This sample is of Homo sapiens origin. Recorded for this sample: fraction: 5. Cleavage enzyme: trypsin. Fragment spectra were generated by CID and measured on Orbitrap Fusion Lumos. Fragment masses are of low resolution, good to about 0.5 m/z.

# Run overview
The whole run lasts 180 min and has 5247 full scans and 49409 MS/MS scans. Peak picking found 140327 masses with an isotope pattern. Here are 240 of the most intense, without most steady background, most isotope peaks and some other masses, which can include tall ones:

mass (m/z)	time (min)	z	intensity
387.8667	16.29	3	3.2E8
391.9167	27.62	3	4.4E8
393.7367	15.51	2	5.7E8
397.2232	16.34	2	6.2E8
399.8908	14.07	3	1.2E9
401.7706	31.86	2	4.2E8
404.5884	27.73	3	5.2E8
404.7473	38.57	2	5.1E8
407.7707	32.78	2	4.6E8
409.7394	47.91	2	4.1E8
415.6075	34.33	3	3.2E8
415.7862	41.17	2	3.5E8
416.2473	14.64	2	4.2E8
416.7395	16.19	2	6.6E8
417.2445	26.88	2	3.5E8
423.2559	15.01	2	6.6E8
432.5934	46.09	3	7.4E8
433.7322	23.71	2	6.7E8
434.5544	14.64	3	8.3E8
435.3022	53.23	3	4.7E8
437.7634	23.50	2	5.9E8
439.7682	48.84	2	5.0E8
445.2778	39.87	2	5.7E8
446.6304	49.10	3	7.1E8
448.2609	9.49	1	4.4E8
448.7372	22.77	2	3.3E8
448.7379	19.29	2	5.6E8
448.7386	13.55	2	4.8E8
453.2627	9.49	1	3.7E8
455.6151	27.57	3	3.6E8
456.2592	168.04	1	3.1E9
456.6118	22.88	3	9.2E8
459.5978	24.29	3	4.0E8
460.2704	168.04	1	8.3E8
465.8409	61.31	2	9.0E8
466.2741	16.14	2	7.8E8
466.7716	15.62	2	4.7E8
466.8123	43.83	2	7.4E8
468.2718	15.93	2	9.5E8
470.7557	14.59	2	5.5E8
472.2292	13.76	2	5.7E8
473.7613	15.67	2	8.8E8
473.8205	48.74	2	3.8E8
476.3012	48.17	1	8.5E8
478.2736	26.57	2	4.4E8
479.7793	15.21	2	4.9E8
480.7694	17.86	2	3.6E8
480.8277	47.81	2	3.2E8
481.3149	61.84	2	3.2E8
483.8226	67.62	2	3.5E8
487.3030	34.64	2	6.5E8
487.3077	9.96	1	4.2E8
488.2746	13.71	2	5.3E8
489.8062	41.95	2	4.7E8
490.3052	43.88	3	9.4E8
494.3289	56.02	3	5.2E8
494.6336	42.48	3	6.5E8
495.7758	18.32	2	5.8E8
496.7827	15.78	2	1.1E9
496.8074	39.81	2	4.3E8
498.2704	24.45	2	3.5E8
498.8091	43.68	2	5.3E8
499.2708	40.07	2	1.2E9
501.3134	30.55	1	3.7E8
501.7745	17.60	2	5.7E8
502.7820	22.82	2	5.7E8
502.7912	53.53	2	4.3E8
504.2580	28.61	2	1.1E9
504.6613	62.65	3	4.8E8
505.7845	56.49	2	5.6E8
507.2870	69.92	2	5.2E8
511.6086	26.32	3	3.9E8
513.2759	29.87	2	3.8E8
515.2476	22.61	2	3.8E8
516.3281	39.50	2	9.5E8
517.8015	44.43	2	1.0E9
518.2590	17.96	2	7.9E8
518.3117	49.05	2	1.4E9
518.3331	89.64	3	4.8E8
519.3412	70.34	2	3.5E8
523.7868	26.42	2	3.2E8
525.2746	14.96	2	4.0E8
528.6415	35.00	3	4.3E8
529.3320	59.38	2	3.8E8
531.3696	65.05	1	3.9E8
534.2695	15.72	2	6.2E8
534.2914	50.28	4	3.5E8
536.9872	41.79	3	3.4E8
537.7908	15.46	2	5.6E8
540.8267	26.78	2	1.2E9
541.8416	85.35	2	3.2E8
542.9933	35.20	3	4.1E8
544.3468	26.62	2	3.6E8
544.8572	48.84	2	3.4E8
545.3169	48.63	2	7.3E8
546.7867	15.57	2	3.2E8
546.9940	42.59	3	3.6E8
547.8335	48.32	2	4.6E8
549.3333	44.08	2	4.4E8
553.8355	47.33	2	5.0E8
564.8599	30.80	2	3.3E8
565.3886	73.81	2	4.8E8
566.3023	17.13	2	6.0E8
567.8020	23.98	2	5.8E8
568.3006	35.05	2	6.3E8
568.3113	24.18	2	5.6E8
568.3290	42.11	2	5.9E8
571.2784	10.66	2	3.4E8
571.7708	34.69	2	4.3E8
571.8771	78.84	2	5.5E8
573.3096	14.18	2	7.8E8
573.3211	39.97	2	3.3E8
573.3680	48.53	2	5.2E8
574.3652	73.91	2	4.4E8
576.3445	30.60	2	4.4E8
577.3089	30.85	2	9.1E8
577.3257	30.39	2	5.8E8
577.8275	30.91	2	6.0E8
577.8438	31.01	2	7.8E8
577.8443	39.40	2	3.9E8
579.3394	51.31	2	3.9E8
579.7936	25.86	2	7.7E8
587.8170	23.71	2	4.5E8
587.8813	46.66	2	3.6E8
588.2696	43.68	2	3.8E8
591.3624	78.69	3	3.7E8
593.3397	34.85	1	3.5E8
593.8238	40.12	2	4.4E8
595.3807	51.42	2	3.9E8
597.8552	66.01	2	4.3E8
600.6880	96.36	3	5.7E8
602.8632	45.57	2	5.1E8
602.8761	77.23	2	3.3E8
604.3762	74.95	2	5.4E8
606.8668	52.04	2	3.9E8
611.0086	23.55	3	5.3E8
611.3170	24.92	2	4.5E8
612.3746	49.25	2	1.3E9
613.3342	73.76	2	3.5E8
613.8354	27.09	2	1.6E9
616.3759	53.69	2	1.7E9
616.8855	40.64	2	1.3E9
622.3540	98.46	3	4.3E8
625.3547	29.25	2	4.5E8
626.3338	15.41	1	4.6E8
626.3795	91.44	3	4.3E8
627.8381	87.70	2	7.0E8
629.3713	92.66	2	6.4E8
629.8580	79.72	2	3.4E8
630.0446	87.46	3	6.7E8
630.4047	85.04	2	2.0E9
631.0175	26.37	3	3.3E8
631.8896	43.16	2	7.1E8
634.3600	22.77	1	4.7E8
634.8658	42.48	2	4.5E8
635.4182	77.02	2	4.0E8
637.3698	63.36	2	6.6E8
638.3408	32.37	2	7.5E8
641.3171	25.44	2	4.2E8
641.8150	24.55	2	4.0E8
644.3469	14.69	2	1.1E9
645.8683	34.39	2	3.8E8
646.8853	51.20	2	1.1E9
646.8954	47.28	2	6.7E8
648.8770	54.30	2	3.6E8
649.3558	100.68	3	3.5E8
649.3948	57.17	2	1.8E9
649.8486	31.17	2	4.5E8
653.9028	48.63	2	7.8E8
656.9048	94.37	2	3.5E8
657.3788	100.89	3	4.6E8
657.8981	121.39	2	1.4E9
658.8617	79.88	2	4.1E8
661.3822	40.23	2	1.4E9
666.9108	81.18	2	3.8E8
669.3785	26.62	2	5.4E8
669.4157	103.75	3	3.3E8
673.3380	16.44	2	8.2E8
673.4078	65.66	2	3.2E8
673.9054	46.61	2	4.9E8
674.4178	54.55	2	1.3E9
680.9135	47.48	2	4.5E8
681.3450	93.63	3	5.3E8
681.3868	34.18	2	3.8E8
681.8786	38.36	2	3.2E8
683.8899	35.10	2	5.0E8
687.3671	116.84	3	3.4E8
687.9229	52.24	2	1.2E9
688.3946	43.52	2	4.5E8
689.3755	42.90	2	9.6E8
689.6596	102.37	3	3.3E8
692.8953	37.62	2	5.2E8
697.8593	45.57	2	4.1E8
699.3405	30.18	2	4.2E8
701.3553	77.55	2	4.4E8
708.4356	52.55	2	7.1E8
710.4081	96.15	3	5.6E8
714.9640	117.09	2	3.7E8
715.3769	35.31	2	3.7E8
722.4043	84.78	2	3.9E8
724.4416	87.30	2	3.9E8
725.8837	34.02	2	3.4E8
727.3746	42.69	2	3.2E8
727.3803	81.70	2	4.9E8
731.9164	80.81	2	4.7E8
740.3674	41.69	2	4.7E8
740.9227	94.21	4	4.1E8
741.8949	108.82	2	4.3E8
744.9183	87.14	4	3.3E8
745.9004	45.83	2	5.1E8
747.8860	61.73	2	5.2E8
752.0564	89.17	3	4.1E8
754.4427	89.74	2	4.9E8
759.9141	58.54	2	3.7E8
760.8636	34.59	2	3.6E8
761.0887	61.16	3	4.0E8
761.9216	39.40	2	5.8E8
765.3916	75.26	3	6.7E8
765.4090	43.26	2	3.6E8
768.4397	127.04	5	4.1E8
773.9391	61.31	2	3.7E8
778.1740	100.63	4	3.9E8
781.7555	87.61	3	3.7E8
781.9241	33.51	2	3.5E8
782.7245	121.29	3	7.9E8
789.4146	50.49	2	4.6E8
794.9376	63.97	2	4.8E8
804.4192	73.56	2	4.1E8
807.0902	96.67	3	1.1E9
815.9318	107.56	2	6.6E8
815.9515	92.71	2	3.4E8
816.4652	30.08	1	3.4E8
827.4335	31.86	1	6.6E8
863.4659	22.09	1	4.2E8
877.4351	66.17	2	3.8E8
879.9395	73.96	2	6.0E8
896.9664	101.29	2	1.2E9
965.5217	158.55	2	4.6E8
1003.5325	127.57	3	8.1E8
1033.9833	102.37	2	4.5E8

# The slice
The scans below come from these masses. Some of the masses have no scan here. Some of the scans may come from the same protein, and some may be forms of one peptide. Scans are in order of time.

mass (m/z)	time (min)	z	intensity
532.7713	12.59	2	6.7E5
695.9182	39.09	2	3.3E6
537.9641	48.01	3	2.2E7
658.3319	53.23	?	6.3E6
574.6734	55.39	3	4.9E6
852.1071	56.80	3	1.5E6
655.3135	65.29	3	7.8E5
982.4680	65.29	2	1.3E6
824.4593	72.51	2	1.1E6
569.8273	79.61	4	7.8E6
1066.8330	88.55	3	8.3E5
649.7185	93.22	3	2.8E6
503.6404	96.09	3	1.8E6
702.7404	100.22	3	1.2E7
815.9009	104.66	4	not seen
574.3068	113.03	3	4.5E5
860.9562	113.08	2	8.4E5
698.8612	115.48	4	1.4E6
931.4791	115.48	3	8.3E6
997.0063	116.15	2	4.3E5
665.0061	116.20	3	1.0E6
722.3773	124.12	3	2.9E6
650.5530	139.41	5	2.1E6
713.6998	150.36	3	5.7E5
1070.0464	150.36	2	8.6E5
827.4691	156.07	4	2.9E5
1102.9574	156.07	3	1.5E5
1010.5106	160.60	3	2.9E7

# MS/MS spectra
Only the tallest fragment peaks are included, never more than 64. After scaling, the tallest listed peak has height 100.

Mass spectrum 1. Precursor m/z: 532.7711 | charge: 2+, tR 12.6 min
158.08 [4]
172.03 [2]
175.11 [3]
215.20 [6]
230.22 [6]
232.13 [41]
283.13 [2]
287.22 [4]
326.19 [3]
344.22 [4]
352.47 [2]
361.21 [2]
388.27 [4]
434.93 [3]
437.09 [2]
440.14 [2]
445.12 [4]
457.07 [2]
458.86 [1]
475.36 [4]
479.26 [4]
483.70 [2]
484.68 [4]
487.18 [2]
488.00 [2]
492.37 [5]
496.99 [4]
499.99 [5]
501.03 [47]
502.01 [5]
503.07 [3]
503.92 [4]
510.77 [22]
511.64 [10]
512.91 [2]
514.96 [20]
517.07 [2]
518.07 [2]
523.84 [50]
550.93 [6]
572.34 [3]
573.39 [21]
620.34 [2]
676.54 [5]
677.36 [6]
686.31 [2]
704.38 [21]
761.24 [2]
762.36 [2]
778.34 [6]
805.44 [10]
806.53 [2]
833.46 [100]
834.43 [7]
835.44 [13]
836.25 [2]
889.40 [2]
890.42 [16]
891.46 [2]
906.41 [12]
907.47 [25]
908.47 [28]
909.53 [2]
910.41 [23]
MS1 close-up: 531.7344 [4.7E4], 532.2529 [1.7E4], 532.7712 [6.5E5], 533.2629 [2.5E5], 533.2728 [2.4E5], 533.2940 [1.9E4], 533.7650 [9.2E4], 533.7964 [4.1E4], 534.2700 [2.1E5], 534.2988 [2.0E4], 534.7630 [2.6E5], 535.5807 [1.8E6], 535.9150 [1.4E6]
Peak labels:
b(6) 833.46
prec-H2O 2+ 523.84
y(2) 232.13
b(4) 573.39
b(5) 704.38
b(7) 890.42
a(6) 805.44
b(6) isotope 834.43
y(6) 677.36
y(7) 778.34
y(2)-NH3 215.20
y(4) 492.37
b(2) 388.27
y(3)-NH3 344.22
y(1)-NH3 158.08
b(1) 287.22
y(1) 175.11
y(3) 361.21
b(7) isotope 891.46
Shortlist:
1. [TMT6plex]-GTGQMEGR: 99%
Source protein: Ras GTPase-activating protein-binding protein 2 (G3BP2, Q9UN86)

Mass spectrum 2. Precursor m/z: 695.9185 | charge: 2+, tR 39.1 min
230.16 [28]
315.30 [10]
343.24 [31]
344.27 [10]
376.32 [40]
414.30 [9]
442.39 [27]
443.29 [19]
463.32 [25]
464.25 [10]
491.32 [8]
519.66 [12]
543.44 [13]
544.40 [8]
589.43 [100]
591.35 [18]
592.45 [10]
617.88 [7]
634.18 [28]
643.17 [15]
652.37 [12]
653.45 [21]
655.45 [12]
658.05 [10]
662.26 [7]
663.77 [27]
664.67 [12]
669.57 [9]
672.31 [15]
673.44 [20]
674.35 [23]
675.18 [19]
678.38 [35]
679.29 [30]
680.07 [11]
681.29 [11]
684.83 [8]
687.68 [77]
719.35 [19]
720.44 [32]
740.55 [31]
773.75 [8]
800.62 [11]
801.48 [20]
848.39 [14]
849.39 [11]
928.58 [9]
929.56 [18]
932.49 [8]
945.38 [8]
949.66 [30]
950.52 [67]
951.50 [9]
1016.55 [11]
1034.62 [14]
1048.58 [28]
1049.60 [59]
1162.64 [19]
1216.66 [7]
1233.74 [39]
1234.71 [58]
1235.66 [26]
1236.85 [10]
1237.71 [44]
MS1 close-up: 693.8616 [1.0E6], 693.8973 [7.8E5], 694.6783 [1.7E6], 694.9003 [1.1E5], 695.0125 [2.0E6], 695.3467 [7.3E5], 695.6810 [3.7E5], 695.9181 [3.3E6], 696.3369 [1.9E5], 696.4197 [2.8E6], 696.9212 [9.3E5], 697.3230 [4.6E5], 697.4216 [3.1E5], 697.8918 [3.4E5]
Peak labels:
y(1) 376.32
b(1) 343.24
y(6) 949.66
y(7) 1048.58
b(2) 442.39
y(2) 463.32
y(4) 719.35
y(3) 591.35
b(4) 672.31
y(5) 848.39
b(3) 543.44
b(5) 800.62
a(1) 315.30
y(2) isotope 464.25
b(6) 928.58
a(2) 414.30
y(6)-NH3 932.49
Shortlist:
1. [TMT6plex]-LVTEQQSK[TMT6plex]: 99%
Source protein: Histone-lysine N-methyltransferase 2D (KMT2D, O14686)

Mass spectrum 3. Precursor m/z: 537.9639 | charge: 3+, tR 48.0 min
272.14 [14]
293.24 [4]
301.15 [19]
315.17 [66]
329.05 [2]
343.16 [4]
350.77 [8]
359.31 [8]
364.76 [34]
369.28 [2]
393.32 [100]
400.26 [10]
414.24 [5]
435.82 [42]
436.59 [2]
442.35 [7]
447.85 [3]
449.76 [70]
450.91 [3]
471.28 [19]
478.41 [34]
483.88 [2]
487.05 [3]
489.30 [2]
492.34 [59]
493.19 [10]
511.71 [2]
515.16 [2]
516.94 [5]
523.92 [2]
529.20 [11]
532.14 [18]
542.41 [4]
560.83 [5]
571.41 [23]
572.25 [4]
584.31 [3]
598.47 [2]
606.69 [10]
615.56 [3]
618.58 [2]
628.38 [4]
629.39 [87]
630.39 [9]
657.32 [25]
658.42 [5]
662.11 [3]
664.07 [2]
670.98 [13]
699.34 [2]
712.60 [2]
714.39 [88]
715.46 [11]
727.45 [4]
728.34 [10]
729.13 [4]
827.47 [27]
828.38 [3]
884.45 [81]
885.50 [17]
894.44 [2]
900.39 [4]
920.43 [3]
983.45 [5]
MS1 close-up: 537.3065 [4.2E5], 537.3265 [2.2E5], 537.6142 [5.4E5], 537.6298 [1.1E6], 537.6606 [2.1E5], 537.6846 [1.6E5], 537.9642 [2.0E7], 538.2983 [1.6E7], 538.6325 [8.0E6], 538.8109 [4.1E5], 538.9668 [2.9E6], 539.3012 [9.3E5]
Peak labels:
b(5) 2+ 393.32
y(7) 714.39
b(3) 629.39
y(9) 884.45
b(6) 2+ 449.76
b(3) 2+ 315.17
b(2) or y(10) 2+ 492.34
b(7) 2+ 478.41
b(4) 2+ 364.76
y(8) 827.47
y(6) 657.32
b(9) 2+ 571.41
y(4) 471.28
prec-H2O 3+ 532.14
y(9) isotope 885.50
y(2) 272.14
b(11) 2+ 670.98
y(7) isotope 715.46
b(10) 2+ 606.69
y(3) 400.26
b(4) 728.34
b(3) isotope 630.39
y(10) 983.45
y(8) 2+ 414.24
y(11) 2+ 560.83
y(6) isotope 658.42
y(5) 542.41
y(8) isotope 828.38
Shortlist:
1. [TMT6plex]-VYHVGLGDAAQPR: 99%
Source protein: Extracellular sulfatase Sulf-2 (SULF2, Q8IWU5)

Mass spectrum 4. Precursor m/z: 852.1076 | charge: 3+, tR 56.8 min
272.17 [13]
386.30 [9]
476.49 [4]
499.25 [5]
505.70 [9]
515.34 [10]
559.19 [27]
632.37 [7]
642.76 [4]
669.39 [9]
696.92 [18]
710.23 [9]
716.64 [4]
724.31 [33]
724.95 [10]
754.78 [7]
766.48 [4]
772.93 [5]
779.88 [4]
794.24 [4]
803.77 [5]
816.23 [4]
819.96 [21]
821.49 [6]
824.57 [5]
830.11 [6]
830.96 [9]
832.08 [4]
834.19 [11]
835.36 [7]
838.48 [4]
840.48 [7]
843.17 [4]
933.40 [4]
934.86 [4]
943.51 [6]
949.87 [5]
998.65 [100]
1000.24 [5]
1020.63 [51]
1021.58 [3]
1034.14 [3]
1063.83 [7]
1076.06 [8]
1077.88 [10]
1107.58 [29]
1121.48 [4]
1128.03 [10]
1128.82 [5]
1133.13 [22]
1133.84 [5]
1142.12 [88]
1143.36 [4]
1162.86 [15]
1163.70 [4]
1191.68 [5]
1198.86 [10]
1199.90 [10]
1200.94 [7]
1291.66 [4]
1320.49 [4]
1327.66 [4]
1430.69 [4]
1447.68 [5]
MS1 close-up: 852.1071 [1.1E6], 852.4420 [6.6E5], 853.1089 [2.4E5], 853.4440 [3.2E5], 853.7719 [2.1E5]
Peak labels:
b(18) 2+ 998.65
b(21) 2+ 1142.12
y(20) 2+ 1020.63
b(12) 2+ 724.31
y(11) 1107.58
y(5) 559.19
b(21)-H2O 2+ 1133.13
y(13) 2+ 696.92
b(10) 1162.86
y(2) 272.17
b(20) 2+ 1077.88
b(3) 515.34
b(2) 386.30
y(10) 2+ 505.70
b(5) 669.39
y(21)-H2O 2+ 1076.06
y(12) 2+ 632.37
b(14) 2+ 821.49
y(18) 2+ 943.51
b(12) 1447.68
b(13) 2+ 772.93
b(6) 766.48
b(10) isotope 1163.70
y(16) 2+ 838.48
b(11) 1291.66
b(19) 2+ 1034.14
Shortlist:
1. [TMT6plex]-GVEPGPLGPEERPPPAADASEPR: 99%
Source protein: Histone-lysine N-methyltransferase 2D (KMT2D, O14686)

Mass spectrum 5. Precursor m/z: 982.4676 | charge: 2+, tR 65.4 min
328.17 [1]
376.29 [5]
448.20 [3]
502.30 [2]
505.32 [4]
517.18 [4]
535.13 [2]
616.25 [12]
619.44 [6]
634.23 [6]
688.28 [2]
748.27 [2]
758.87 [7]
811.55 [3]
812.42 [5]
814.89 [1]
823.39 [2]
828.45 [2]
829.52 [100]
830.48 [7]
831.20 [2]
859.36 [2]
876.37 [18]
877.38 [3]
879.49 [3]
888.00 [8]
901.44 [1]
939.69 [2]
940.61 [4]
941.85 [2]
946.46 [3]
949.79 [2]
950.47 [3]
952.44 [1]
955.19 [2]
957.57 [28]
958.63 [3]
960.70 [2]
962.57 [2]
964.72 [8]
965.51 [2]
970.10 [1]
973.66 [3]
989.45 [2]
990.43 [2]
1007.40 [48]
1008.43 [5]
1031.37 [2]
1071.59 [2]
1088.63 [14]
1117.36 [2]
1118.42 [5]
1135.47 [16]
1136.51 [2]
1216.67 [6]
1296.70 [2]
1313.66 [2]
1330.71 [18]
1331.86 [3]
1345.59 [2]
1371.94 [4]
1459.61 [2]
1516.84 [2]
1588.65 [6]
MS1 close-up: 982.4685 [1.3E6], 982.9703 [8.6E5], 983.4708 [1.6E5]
Peak labels:
y(5) 829.52
b(8) 1007.40
y(6) 957.57
y(9) 1330.71
b(7) 876.37
b(9) 1135.47
y(7) 1088.63
b(5)-H2O 616.25
y(13) 2+ 888.00
y(5) isotope 830.48
y(11) 2+ 758.87
y(3) 619.44
b(5) 634.23
b(13) 1588.65
y(8) 1216.67
y(1) 376.29
b(9)-NH3 1118.42
b(8) isotope 1008.43
y(5)-NH3 812.42
y(2) 505.32
b(4)-H2O 517.18
y(6)-NH3 940.61
b(3) 448.20
prec-H2O 2+ 973.66
y(6) isotope 958.63
y(5)-H2O 811.55
y(9) isotope 1331.86
b(7) isotope 877.38
b(11) 1345.59
b(8)-NH3 990.43
b(6) 748.27
b(7)-NH3 859.36
y(12) 2+ 823.39
y(9)-NH3 1313.66
b(12) 1459.61
b(9) isotope 1136.51
y(7)-NH3 1071.59
Shortlist:
1. [Acetyl]-M[Oxidation]EESVNQMQPLNEK[TMT6plex]: 99%
Source protein: RNA-binding protein RO60 (RO60, P10155)

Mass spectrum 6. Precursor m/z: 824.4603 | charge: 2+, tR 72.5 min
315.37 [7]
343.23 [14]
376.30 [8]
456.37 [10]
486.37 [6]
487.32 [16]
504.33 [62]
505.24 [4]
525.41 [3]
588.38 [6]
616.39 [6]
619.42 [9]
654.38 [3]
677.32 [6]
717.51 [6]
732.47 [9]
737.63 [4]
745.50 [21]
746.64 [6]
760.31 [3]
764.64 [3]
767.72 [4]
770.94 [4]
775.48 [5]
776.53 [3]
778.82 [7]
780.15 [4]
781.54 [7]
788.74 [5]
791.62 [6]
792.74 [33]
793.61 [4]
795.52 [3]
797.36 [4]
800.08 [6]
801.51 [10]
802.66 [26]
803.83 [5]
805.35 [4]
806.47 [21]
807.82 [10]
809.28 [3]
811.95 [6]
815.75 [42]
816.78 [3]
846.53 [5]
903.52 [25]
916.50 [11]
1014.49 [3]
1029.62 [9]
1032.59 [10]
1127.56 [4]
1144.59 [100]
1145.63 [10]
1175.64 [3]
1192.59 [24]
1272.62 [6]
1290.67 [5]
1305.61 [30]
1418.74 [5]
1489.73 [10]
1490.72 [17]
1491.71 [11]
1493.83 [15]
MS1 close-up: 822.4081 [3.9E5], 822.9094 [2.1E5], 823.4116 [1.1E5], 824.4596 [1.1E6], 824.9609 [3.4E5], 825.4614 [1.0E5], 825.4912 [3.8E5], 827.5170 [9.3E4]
Peak labels:
b(8) 1144.59
y(2) 504.33
prec-H2O 2+ 815.75
y(9) 1305.61
y(6) 903.52
y(8) 1192.59
b(4) 745.50
y(2)-NH3 487.32
b(1) 343.23
b(6) 916.50
b(8) isotope 1145.63
b(2) 456.37
y(7) 1032.59
y(3) 619.42
b(7) 1029.62
y(4) 732.47
y(1) 376.30
a(1) 315.37
b(3) 616.39
y(2)-H2O 486.37
b(4) isotope 746.64
a(4) 717.51
a(3) 588.38
b(9) 1272.62
y(5) 846.53
y(2) isotope 505.24
b(8)-NH3 1127.56
y(7)-H2O 1014.49
y(8)-NH3 1175.64
Shortlist:
1. [TMT6plex]-ILC[Carbamidomethyl]EGNLDQK[TMT6plex]: 99%
Source protein: tRNA (32-2'-O)-methyltransferase regulator THADA (THADA, Q6YHU6)

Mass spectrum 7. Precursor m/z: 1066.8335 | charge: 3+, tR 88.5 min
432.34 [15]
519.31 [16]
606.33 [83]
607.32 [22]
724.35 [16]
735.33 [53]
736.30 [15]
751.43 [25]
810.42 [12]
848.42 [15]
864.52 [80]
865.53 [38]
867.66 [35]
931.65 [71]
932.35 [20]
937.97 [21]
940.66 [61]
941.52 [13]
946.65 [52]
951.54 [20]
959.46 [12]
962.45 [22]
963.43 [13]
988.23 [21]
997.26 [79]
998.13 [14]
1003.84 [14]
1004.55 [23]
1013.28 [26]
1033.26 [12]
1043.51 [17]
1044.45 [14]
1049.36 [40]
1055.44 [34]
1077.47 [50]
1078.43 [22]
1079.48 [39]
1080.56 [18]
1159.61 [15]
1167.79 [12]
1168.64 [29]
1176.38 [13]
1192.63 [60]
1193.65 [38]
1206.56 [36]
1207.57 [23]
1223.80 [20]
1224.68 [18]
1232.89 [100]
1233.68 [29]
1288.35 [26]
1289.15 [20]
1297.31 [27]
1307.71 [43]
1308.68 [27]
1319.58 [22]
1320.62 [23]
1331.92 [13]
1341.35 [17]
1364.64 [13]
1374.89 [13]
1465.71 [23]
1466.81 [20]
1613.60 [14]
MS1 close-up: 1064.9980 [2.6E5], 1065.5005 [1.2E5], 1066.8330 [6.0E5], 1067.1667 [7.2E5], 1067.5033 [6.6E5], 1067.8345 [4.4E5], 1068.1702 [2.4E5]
Peak labels:
b(20) 2+ 1232.89
y(5) 606.33
b(5) 864.52
b(16) 2+ 997.26
b(15)-H2O 2+ 931.65
b(15) 2+ 940.66
b(8) 1192.63
y(6) 735.33
y(17) 2+ 946.65
y(9) 1077.47
b(9) 1307.71
b(7) 1079.48
b(8) isotope 1193.65
b(5) isotope 865.53
y(10) 1206.56
y(15) 2+ 867.66
b(9) isotope 1308.68
b(21) 2+ 1297.31
b(21)-H2O 2+ 1288.35
b(4) 751.43
b(11) 1465.71
y(10) isotope 1207.57
y(11) isotope 1320.62
y(11) 1319.58
y(9) isotope 1078.43
y(5) isotope 607.32
y(8) 962.45
b(16)-H2O 2+ 988.23
b(6) 951.54
b(20)-H2O 2+ 1223.80
b(11) isotope 1466.81
b(7) isotope 1080.56
y(12) 2+ 724.35
y(4) 519.31
y(3) 432.34
y(6) isotope 736.30
y(7) 848.42
y(18) 2+ 1003.84
b(19) 2+ 1176.38
b(10) 1364.64
y(8) isotope 963.43
Shortlist:
1. [TMT6plex]-QYTEISQLDGTDGNQLEDNLESSEQR: 99%
Source protein: FERM domain-containing protein 4B (FRMD4B, Q9Y2L6)

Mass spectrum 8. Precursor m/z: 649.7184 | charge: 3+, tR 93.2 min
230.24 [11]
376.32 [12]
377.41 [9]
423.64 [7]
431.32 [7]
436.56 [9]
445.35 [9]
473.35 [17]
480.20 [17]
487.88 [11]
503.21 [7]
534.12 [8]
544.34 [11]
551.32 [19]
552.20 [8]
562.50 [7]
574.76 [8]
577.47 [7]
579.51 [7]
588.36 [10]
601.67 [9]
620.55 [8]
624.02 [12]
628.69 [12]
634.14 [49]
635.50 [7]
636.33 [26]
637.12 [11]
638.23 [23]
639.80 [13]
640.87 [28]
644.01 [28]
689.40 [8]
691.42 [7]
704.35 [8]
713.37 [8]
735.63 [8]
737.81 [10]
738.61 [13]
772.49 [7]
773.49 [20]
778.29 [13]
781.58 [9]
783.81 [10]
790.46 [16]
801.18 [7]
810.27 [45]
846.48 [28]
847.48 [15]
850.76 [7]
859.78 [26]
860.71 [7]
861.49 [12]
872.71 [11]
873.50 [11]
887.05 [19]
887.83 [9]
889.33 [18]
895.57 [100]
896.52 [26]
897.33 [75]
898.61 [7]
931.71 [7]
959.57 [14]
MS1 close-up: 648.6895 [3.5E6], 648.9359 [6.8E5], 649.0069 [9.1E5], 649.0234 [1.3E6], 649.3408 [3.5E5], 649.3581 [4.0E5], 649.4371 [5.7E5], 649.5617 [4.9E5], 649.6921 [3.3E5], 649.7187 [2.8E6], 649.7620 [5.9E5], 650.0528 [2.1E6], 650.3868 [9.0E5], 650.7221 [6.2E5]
Peak labels:
y(13) 2+ 810.27
prec-H2O 3+ 644.01
b(6) 846.48
y(5)-NH3 773.49
b(13) 2+ 887.05
y(8) 2+ 551.32
b(7) 2+ 480.20
b(3) 473.35
y(5) 790.46
b(6) isotope 847.48
b(7) 959.57
a(3) or y(6) 2+ 445.35
y(12) 2+ 781.58
b(9) 2+ 579.51
Shortlist:
1. [TMT6plex]-VGSPFELVVSGNK[TMT6plex]R: 99%
Source protein: CD109 antigen (CD109, Q6YHK3)

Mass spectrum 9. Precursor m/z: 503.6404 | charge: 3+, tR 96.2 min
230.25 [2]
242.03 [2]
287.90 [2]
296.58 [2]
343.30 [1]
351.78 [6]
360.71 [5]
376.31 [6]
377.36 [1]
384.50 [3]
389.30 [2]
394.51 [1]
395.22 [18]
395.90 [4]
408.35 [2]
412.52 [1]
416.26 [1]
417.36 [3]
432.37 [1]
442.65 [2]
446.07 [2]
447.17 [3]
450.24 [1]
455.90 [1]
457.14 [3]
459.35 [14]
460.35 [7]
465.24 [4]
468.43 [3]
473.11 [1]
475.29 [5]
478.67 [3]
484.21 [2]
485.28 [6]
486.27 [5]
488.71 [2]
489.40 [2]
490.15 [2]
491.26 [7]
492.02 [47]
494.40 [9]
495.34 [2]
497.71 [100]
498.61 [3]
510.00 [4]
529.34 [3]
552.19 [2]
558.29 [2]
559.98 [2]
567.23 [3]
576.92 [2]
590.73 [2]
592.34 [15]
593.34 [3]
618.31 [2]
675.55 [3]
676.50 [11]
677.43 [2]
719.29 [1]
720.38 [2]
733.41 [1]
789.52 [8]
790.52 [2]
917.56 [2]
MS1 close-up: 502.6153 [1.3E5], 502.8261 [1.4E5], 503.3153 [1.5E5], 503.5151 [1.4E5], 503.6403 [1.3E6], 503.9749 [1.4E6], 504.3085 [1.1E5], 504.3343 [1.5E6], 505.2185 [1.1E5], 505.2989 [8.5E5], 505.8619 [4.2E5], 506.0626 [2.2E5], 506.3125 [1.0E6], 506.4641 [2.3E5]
Peak labels:
prec-H2O 3+ 497.71
b(5) 2+ 395.22
y(3) 592.34
b(6) 2+ 459.35
b(4) 676.50
b(5) 789.52
y(1) 376.31
y(4) 2+ 360.71
b(7) 2+ 510.00
y(5) 2+ 417.36
b(3) 529.34
y(3) isotope 593.34
b(8)-H2O 2+ 558.29
b(4) isotope 677.43
b(5) isotope 790.52
y(1) isotope 377.36
Shortlist:
1. [TMT6plex]-ISVFIQTDK[TMT6plex]: 99%
Source protein: CD109 antigen (CD109, Q6YHK3)

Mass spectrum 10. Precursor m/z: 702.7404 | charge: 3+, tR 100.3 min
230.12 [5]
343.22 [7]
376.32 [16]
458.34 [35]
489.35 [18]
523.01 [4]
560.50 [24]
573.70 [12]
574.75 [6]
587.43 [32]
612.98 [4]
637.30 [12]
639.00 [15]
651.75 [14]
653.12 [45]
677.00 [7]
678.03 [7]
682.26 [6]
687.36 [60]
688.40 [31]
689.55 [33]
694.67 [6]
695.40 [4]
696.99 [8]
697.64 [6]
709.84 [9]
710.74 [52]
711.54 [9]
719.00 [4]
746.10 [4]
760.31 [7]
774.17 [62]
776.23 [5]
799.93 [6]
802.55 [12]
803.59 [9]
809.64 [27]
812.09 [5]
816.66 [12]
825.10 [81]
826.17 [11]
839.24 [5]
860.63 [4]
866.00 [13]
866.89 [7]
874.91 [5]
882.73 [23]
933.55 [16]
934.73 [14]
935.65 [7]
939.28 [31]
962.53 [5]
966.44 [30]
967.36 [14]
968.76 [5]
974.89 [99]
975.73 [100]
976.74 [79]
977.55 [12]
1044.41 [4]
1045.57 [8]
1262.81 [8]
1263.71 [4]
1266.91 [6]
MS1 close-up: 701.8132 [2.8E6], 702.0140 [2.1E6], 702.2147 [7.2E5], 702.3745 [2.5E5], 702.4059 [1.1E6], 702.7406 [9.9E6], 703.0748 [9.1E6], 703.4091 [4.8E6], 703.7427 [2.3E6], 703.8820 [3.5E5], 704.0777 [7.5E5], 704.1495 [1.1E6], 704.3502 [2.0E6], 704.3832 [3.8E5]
Peak labels:
y(10) 2+ 825.10
b(9) 2+ 774.17
b(4) 687.36
y(8) 2+ 710.74
b(7) 2+ 653.12
b(2) 458.34
y(4) 689.55
b(6) 2+ 587.43
b(4) isotope 688.40
b(10) 2+ 809.64
y(3) 560.50
y(11) 2+ 882.73
y(2) 489.35
y(6) 933.55
y(1) 376.32
b(11) 2+ 866.00
y(5) 802.55
b(8) 2+ 709.84
b(1) 343.22
Shortlist:
1. [TMT6plex]-LDNDK[TMT6plex]EMLEALK[TMT6plex]: 99%
Source protein: Conserved oligomeric Golgi complex subunit 6 (COG6, Q9Y2V7)

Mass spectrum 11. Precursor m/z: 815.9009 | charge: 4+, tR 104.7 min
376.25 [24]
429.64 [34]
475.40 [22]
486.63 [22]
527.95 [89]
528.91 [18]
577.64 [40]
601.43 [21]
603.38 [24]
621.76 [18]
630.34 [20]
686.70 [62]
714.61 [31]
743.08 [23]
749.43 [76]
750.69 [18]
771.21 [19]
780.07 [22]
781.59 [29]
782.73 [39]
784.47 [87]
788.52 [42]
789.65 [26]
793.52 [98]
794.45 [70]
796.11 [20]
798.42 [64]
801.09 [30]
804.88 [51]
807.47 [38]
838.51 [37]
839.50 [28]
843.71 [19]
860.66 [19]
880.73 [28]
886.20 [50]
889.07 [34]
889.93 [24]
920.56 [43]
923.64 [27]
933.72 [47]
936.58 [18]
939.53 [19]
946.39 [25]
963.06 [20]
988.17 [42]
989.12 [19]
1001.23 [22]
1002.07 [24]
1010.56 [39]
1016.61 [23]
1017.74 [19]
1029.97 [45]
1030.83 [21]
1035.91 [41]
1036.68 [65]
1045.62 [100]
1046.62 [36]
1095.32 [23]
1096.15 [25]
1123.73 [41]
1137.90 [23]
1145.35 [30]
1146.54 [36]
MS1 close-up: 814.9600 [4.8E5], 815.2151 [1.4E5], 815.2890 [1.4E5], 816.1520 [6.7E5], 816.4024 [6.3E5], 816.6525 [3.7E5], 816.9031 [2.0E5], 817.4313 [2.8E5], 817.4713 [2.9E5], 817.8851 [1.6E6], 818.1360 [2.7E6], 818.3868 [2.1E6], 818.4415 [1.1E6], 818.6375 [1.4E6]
Peak labels: -
Shortlist: none found

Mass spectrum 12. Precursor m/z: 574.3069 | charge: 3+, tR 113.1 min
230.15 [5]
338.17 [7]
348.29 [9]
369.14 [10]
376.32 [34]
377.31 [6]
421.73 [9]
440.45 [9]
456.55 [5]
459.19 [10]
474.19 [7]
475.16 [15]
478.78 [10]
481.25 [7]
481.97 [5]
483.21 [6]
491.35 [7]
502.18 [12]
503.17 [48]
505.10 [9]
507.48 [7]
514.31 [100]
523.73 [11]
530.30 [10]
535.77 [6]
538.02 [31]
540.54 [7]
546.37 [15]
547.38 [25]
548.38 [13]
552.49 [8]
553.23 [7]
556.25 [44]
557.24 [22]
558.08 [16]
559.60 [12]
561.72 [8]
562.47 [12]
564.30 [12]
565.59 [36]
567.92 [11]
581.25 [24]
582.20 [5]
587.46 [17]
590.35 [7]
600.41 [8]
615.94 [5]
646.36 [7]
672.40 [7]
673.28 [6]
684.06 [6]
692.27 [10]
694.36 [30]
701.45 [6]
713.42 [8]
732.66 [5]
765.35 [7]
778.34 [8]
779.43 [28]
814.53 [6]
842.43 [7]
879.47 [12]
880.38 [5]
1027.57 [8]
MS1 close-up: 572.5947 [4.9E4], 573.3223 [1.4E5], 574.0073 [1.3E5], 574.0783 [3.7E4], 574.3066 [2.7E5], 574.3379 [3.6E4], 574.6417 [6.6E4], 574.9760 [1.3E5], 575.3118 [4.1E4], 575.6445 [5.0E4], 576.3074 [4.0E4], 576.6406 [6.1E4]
Peak labels:
b(7) 2+ 514.31
y(5) 694.36
y(4) 581.25
y(4)-NH3 564.30
y(7) 879.47
b(10) 2+ 692.27
b(6) 2+ 478.78
y(7) 2+ 440.45
b(4) 713.42
y(9)-H2O 2+ 552.49
b(3) 600.41
y(9) 2+ or b(8)-H2O 2+ 561.72
b(7) 1027.57
y(6) 765.35
b(5) 842.43
y(2) 338.17
a(5) 814.53
y(4) isotope 582.20
y(7) isotope 880.38
Shortlist:
1. [TMT6plex]-LQEIENAINEYR: 90%
Source protein: FERM domain-containing protein 4B (FRMD4B, Q9Y2L6)

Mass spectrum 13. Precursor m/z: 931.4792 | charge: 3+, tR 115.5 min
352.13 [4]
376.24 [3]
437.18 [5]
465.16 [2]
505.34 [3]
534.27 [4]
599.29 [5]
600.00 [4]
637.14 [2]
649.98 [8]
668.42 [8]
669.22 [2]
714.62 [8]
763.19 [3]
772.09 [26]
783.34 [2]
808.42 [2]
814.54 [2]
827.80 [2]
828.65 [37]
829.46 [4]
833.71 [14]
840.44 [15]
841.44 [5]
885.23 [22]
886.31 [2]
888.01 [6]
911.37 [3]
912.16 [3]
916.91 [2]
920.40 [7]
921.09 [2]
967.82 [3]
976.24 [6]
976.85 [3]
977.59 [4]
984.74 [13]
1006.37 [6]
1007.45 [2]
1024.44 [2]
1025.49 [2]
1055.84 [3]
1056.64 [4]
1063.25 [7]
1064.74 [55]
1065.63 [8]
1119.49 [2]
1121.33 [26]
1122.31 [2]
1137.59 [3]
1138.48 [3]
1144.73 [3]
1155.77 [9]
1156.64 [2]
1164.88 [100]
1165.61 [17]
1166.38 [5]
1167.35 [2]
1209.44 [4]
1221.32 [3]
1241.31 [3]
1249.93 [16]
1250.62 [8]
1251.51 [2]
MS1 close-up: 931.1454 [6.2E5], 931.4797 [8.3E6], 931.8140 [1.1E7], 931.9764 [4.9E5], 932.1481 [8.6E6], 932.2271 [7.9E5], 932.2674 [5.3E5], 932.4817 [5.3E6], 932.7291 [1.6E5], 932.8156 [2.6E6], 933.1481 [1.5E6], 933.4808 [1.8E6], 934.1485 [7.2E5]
Peak labels:
y(16) 2+ 1164.88
y(14) 2+ 1064.74
y(10) 2+ 828.65
y(15) 2+ 1121.33
y(9) 2+ 772.09
y(11) 2+ 885.23
y(18) 2+ 1249.93
y(5) 840.44
y(18) 3+ 833.71
y(13) 2+ 984.74
y(16)-H2O 2+ 1155.77
b(11) 1250.62
y(7) 2+ 649.98
y(8) 2+ 714.62
y(3) 668.42
b(17) 2+ 1063.25
b(9)-H2O 1006.37
y(5) isotope 841.44
b(5)-H2O 534.27
b(3) 352.13
y(17) 2+ 1221.32
b(18) 2+ 1144.73
y(1) 376.24
b(10) 1137.59
y(2) 505.34
b(9) 1024.44
b(11) isotope 1251.51
b(4) 465.16
b(10)-H2O 1119.49
y(4) 783.34
y(3) isotope 669.22
b(9)-H2O isotope 1007.45
Shortlist:
1. MYGISLC[Carbamidomethyl]QAILDETK[TMT6plex]GDYEK[TMT6plex]: 99%
Source protein: Annexin A1 (ANXA1, P04083)

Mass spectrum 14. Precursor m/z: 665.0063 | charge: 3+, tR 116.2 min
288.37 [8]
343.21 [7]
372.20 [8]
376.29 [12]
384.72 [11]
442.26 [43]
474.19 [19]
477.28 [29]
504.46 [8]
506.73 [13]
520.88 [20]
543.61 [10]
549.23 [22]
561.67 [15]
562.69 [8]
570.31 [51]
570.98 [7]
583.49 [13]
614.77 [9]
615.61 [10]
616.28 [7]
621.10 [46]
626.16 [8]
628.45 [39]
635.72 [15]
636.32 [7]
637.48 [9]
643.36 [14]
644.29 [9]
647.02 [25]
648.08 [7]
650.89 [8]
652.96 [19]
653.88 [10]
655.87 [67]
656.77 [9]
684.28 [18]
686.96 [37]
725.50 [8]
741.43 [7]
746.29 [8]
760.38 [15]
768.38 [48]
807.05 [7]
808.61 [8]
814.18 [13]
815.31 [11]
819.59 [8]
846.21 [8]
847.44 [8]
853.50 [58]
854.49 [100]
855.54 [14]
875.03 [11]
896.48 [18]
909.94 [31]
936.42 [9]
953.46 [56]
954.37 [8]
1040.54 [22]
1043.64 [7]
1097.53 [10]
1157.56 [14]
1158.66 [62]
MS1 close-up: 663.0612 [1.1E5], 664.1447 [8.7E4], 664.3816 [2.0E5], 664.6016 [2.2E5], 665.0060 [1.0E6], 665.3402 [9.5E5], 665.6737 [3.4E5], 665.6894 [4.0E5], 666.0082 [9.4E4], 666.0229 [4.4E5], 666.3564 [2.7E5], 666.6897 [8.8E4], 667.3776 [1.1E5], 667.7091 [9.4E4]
Peak labels:
b(6) 854.49
b(13) 2+ 853.50
y(8) 953.46
y(9) 2+ 570.31
y(6) 768.38
y(5) 621.10
b(2) 442.26
b(10) 2+ 686.96
b(14) 2+ 909.94
y(8) 2+ 477.28
b(8) 2+ 549.23
b(7) 1040.54
b(7) 2+ 520.88
y(4) 474.19
y(7) 896.48
b(11) 2+ 760.38
b(6) isotope 855.54
y(6) 2+ 384.72
b(8) 1097.53
y(8)-NH3 936.42
b(5) 725.50
y(2) 288.37
y(8) isotope 954.37
b(1) 343.21
Shortlist:
1. [TMT6plex]-IVPEGEWGQFM[Oxidation]DALR: 99%
Source protein: RNA cytosine C(5)-methyltransferase NSUN2 (NSUN2, Q08J23)

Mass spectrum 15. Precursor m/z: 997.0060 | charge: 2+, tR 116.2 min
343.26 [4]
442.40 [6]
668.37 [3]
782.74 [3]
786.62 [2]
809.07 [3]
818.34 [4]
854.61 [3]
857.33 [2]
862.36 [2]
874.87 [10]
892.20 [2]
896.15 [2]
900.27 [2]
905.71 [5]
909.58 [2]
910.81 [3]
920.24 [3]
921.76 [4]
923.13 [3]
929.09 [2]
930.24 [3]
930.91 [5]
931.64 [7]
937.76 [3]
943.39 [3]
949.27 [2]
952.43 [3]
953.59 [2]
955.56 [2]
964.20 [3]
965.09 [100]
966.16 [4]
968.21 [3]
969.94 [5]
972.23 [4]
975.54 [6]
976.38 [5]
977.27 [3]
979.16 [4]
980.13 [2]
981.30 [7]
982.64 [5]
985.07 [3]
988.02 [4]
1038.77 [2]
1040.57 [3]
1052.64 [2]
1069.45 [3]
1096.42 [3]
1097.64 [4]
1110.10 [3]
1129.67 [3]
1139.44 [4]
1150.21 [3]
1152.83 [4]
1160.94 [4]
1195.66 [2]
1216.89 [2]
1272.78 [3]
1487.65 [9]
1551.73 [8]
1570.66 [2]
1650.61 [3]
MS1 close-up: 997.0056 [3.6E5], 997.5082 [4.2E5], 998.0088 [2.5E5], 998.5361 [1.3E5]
The same neutral mass as scan 14, in a different charge state and at about the same time. Recurring here: scan 14's b(1), b(2), b(6), b(7) and b(8).
Peak labels:
y(13) 1551.73
b(2) 442.40
b(1) 343.26
prec-H2O 2+ 988.02
b(8) 1097.64
b(6) 854.61
b(4) 668.37
b(7) 1040.57
Shortlist:
1. [TMT6plex]-IVPEGEWGQFM[Oxidation]DALR: 90%
Source protein: RNA cytosine C(5)-methyltransferase NSUN2 (NSUN2, Q08J23)

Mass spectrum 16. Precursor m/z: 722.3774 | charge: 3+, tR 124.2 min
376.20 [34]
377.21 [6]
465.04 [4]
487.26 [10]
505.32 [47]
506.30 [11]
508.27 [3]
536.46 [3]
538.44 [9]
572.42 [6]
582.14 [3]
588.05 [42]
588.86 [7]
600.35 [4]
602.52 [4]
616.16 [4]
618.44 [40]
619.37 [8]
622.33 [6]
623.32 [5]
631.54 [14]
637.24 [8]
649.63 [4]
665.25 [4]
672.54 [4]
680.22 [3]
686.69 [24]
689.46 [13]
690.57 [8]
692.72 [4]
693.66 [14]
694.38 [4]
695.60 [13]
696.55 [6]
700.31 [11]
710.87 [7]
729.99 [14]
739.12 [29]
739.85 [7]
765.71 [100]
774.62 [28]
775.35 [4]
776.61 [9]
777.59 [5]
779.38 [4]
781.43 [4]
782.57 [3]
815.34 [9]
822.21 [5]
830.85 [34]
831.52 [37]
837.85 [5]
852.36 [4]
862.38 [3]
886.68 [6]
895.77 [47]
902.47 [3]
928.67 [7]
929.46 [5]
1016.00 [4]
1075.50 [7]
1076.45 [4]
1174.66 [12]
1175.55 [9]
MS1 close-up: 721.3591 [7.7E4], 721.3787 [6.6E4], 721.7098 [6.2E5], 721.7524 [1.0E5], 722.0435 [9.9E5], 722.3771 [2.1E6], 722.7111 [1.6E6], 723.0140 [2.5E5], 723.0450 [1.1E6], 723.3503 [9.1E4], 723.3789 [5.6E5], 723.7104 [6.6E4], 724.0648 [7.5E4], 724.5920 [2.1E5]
Peak labels:
b(11)-H2O 2+ 765.71
y(2) 505.32
b(13) 2+ 895.77
b(7) 2+ 588.05
y(3) 618.44
b(12) 2+ 830.85
y(1) 376.20
b(10) 2+ 739.12
b(11) 2+ 774.62
b(8) 2+ 631.54
b(10)-H2O 2+ 729.99
b(9) 2+ 695.60
y(4) 689.46
b(7) 1174.66
b(3) 700.31
y(2) isotope 506.30
y(7)-H2O 2+ or y(2)-H2O 487.26
b(6) 2+ 538.44
b(7) isotope 1175.55
y(5) 776.61
b(6) 1075.50
y(1) isotope 377.21
b(8)-H2O 2+ 622.33
y(5) isotope 777.59
b(4)-H2O 779.38
b(6) isotope 1076.45
Shortlist:
1. [TMT6plex]-C[Carbamidomethyl]YFPMFVSQSALEK[TMT6plex]: 99%
Source protein: Bifunctional glutamate/proline--tRNA ligase (EPRS1, P07814)

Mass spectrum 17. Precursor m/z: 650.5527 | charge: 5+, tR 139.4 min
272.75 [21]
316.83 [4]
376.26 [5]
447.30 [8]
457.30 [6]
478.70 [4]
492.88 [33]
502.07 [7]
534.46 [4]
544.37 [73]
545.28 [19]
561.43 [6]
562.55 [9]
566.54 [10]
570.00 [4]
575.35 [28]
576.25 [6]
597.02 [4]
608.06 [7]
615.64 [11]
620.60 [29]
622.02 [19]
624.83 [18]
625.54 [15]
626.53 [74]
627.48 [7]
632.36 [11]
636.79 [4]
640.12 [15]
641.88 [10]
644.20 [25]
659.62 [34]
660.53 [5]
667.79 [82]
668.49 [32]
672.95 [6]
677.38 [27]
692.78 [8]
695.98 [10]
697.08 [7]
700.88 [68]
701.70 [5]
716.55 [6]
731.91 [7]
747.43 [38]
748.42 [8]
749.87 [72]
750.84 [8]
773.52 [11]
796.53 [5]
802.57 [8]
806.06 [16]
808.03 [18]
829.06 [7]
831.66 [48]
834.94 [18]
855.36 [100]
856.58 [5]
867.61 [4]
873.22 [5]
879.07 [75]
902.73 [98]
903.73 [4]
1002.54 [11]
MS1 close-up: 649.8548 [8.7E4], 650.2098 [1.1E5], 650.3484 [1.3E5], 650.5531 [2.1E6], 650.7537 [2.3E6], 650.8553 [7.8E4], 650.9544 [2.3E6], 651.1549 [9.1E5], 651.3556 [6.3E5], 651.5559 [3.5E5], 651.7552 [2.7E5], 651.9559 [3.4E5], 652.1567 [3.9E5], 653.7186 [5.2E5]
Peak labels: -
Shortlist: unknown

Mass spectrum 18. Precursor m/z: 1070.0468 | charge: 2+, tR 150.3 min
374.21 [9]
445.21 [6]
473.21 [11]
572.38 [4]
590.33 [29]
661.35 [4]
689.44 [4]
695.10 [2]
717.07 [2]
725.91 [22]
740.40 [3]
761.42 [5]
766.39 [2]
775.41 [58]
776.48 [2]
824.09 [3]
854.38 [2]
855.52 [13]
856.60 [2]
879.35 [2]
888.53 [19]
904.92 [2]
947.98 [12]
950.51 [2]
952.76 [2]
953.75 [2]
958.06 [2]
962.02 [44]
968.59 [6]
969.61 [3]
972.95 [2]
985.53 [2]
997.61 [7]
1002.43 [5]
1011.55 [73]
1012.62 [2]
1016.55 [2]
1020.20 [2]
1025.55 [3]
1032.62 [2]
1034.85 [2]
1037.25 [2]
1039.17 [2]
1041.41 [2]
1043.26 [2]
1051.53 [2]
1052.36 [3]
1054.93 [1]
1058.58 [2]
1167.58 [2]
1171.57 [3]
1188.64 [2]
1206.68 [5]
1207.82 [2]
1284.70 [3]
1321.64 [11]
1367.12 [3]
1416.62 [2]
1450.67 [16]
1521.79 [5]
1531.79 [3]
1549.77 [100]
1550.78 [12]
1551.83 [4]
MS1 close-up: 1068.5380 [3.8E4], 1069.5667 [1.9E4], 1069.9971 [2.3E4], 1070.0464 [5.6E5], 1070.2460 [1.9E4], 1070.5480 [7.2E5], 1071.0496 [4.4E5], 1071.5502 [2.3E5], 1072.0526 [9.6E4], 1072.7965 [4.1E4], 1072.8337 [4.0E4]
Peak labels:
b(11) 1549.77
b(15) 2+ 1011.55
b(11) 2+ 775.41
b(14) 2+ 962.02
y(5) 590.33
b(10) 2+ 725.91
b(13) 2+ 888.53
b(10) 1450.67
b(5) 855.52
b(11) isotope 1550.78
b(9) 1321.64
b(6) 968.59
a(11) 1521.79
b(8) 1206.68
y(5)-H2O 572.38
b(9) 2+ 661.35
y(6) 689.44
y(10) 1171.57
b(11)-H2O 1531.79
b(4) 740.40
y(11) 1284.70
b(6) isotope 969.61
b(8)-H2O 1188.64
b(7)-H2O 1051.53
b(8) isotope 1207.82
b(6)-H2O 950.51
b(5) isotope 856.60
Shortlist:
1. [TMT6plex]-YFSLDLTHDEVPEFVV: 99%
Source protein: FERM domain-containing protein 6 (FRMD6, Q96NE9)

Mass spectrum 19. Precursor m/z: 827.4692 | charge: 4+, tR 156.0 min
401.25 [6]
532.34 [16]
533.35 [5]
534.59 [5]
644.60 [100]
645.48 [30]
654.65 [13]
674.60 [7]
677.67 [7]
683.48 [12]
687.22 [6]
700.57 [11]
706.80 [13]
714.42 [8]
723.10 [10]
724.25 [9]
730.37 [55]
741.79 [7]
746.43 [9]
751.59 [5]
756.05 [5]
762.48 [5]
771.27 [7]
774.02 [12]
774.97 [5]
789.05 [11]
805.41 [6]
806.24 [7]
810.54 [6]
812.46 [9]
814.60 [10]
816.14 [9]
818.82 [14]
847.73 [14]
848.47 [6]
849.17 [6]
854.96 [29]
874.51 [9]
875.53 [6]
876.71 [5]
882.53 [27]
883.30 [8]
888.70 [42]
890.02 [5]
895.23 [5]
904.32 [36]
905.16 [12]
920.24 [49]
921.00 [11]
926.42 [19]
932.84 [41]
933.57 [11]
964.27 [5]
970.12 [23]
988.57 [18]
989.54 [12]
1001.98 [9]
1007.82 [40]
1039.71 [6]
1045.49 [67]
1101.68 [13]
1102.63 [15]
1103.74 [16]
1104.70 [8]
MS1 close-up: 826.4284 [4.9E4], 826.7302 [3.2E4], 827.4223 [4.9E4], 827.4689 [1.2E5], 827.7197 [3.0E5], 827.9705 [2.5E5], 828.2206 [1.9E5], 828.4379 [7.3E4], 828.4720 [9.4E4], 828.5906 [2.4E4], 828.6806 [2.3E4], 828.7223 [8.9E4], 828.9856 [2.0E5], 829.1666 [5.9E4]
Peak labels:
b(7) 2+ 644.60
b(13) 2+ 932.84
b(12) 2+ 904.32
y(8) 988.57
y(4) 532.34
b(17) 2+ 1103.74
b(11) 2+ 847.73
y(9) 1101.68
y(8) isotope 989.54
y(6) 746.43
y(7) 874.51
y(3) 401.25
y(7) isotope 875.53
y(4) isotope 533.35
Shortlist:
1. [TMT6plex]-LMDK[TMT6plex]VELPPPDLGPSSALNQTLMLLR: 99%
Source protein: Conserved oligomeric Golgi complex subunit 6 (COG6, Q9Y2V7)

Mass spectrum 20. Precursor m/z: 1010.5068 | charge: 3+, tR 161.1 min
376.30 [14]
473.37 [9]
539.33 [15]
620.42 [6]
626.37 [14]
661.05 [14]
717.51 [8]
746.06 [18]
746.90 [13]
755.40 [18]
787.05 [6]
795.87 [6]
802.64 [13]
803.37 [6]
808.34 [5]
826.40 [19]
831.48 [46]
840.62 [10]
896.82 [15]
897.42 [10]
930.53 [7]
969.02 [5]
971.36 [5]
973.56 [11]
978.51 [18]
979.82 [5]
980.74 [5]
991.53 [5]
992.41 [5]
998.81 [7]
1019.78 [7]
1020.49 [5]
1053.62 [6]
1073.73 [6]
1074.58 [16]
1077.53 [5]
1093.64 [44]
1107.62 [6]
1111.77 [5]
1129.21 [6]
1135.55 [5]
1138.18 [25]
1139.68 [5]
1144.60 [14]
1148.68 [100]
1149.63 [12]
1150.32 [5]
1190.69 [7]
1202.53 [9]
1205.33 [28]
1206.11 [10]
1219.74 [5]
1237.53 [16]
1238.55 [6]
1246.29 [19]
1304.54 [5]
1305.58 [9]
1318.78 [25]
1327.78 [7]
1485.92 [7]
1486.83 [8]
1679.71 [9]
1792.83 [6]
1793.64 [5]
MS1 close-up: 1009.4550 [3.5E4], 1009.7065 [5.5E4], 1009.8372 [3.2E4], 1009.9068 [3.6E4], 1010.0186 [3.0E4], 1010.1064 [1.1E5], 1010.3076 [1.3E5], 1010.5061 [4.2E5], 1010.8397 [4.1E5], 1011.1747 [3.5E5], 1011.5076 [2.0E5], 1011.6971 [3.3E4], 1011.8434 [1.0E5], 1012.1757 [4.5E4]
Peak labels:
b(14)-H2O 2+ 831.48
b(18)-H2O 2+ 1093.64
b(22)-H2O 2+ 1318.78
b(19) 2+ 1138.18
b(21) 2+ 1246.29
y(5) 826.40
b(16) 2+ 978.51
y(4) 755.40
y(7) 1074.58
y(2) 539.33
b(15) 2+ 896.82
y(1) 376.30
y(3) 626.37
y(6) 973.56
b(14) 2+ 840.62
b(20) 2+ 1202.53
b(10) 1305.58
b(14) 1679.71
b(9) 1190.69
b(7) 930.53
b(22) 2+ 1327.78
b(13)-H2O 2+ 795.87
b(19)-H2O 2+ 1129.21
b(15) 1792.83
b(15) isotope 1793.64
b(8) 1077.53
y(8)-H2O 1219.74
y(5)-H2O 808.34
Shortlist:
1. [TMT6plex]-SGDLAEQFLDDSTALYTFAESYK[TMT6plex]: 99%
Source protein: Pleckstrin-2 (PLEK2, Q9NYT0)

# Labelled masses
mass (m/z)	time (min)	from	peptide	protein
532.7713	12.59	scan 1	[TMT6plex]-GTGQMEGR	G3BP2
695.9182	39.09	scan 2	[TMT6plex]-LVTEQQSK[TMT6plex]	KMT2D
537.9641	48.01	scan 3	[TMT6plex]-VYHVGLGDAAQPR	SULF2
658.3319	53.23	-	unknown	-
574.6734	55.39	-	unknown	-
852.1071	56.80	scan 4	[TMT6plex]-GVEPGPLGPEERPPPAADASEPR	KMT2D
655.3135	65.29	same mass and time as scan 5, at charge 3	[Acetyl]-M[Oxidation]EESVNQMQPLNEK[TMT6plex]	RO60
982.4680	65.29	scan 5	[Acetyl]-M[Oxidation]EESVNQMQPLNEK[TMT6plex]	RO60
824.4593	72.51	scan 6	[TMT6plex]-ILC[Carbamidomethyl]EGNLDQK[TMT6plex]	THADA
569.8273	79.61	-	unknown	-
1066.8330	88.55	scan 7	[TMT6plex]-QYTEISQLDGTDGNQLEDNLESSEQR	FRMD4B
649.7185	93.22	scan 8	[TMT6plex]-VGSPFELVVSGNK[TMT6plex]R	CD109
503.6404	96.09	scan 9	[TMT6plex]-ISVFIQTDK[TMT6plex]	CD109
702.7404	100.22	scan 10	[TMT6plex]-LDNDK[TMT6plex]EMLEALK[TMT6plex]	COG6
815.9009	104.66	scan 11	unknown	-
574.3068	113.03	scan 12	[TMT6plex]-LQEIENAINEYR	FRMD4B
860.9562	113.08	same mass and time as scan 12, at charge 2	[TMT6plex]-LQEIENAINEYR	FRMD4B
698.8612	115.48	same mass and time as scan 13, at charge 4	MYGISLC[Carbamidomethyl]QAILDETK[TMT6plex]GDYEK[TMT6plex]	ANXA1
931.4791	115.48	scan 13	MYGISLC[Carbamidomethyl]QAILDETK[TMT6plex]GDYEK[TMT6plex]	ANXA1
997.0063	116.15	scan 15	[TMT6plex]-IVPEGEWGQFM[Oxidation]DALR	NSUN2
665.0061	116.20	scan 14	[TMT6plex]-IVPEGEWGQFM[Oxidation]DALR	NSUN2
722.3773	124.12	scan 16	[TMT6plex]-C[Carbamidomethyl]YFPMFVSQSALEK[TMT6plex]	EPRS1
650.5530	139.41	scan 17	unknown	-
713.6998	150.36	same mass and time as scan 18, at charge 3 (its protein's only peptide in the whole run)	[TMT6plex]-YFSLDLTHDEVPEFVV	FRMD6 (rests on one peptide)
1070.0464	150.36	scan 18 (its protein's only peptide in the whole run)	[TMT6plex]-YFSLDLTHDEVPEFVV	FRMD6 (rests on one peptide)
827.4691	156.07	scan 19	[TMT6plex]-LMDK[TMT6plex]VELPPPDLGPSSALNQTLMLLR	COG6
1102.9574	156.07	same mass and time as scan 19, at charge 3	[TMT6plex]-LMDK[TMT6plex]VELPPPDLGPSSALNQTLMLLR	COG6
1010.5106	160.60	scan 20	[TMT6plex]-SGDLAEQFLDDSTALYTFAESYK[TMT6plex]	PLEK2

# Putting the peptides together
- Scans 2 and 4: 2 peptides of Histone-lysine N-methyltransferase 2D (KMT2D, O14686). These scans cover residues 3088-3110 and 3566-3573 of its 5537 residues.
- Scans 7 and 12: 2 peptides of FERM domain-containing protein 4B (FRMD4B, Q9Y2L6). These scans cover residues 545-556 and 996-1021 of its 1034 residues.
- Scans 8 and 9: 2 peptides of CD109 antigen (CD109, Q6YHK3). These scans cover residues 129-137 and 479-492 of its 1445 residues.
- Scans 10 and 19: 2 peptides of Conserved oligomeric Golgi complex subunit 6 (COG6, Q9Y2V7). These scans cover residues 47-58 and 425-450 of its 657 residues.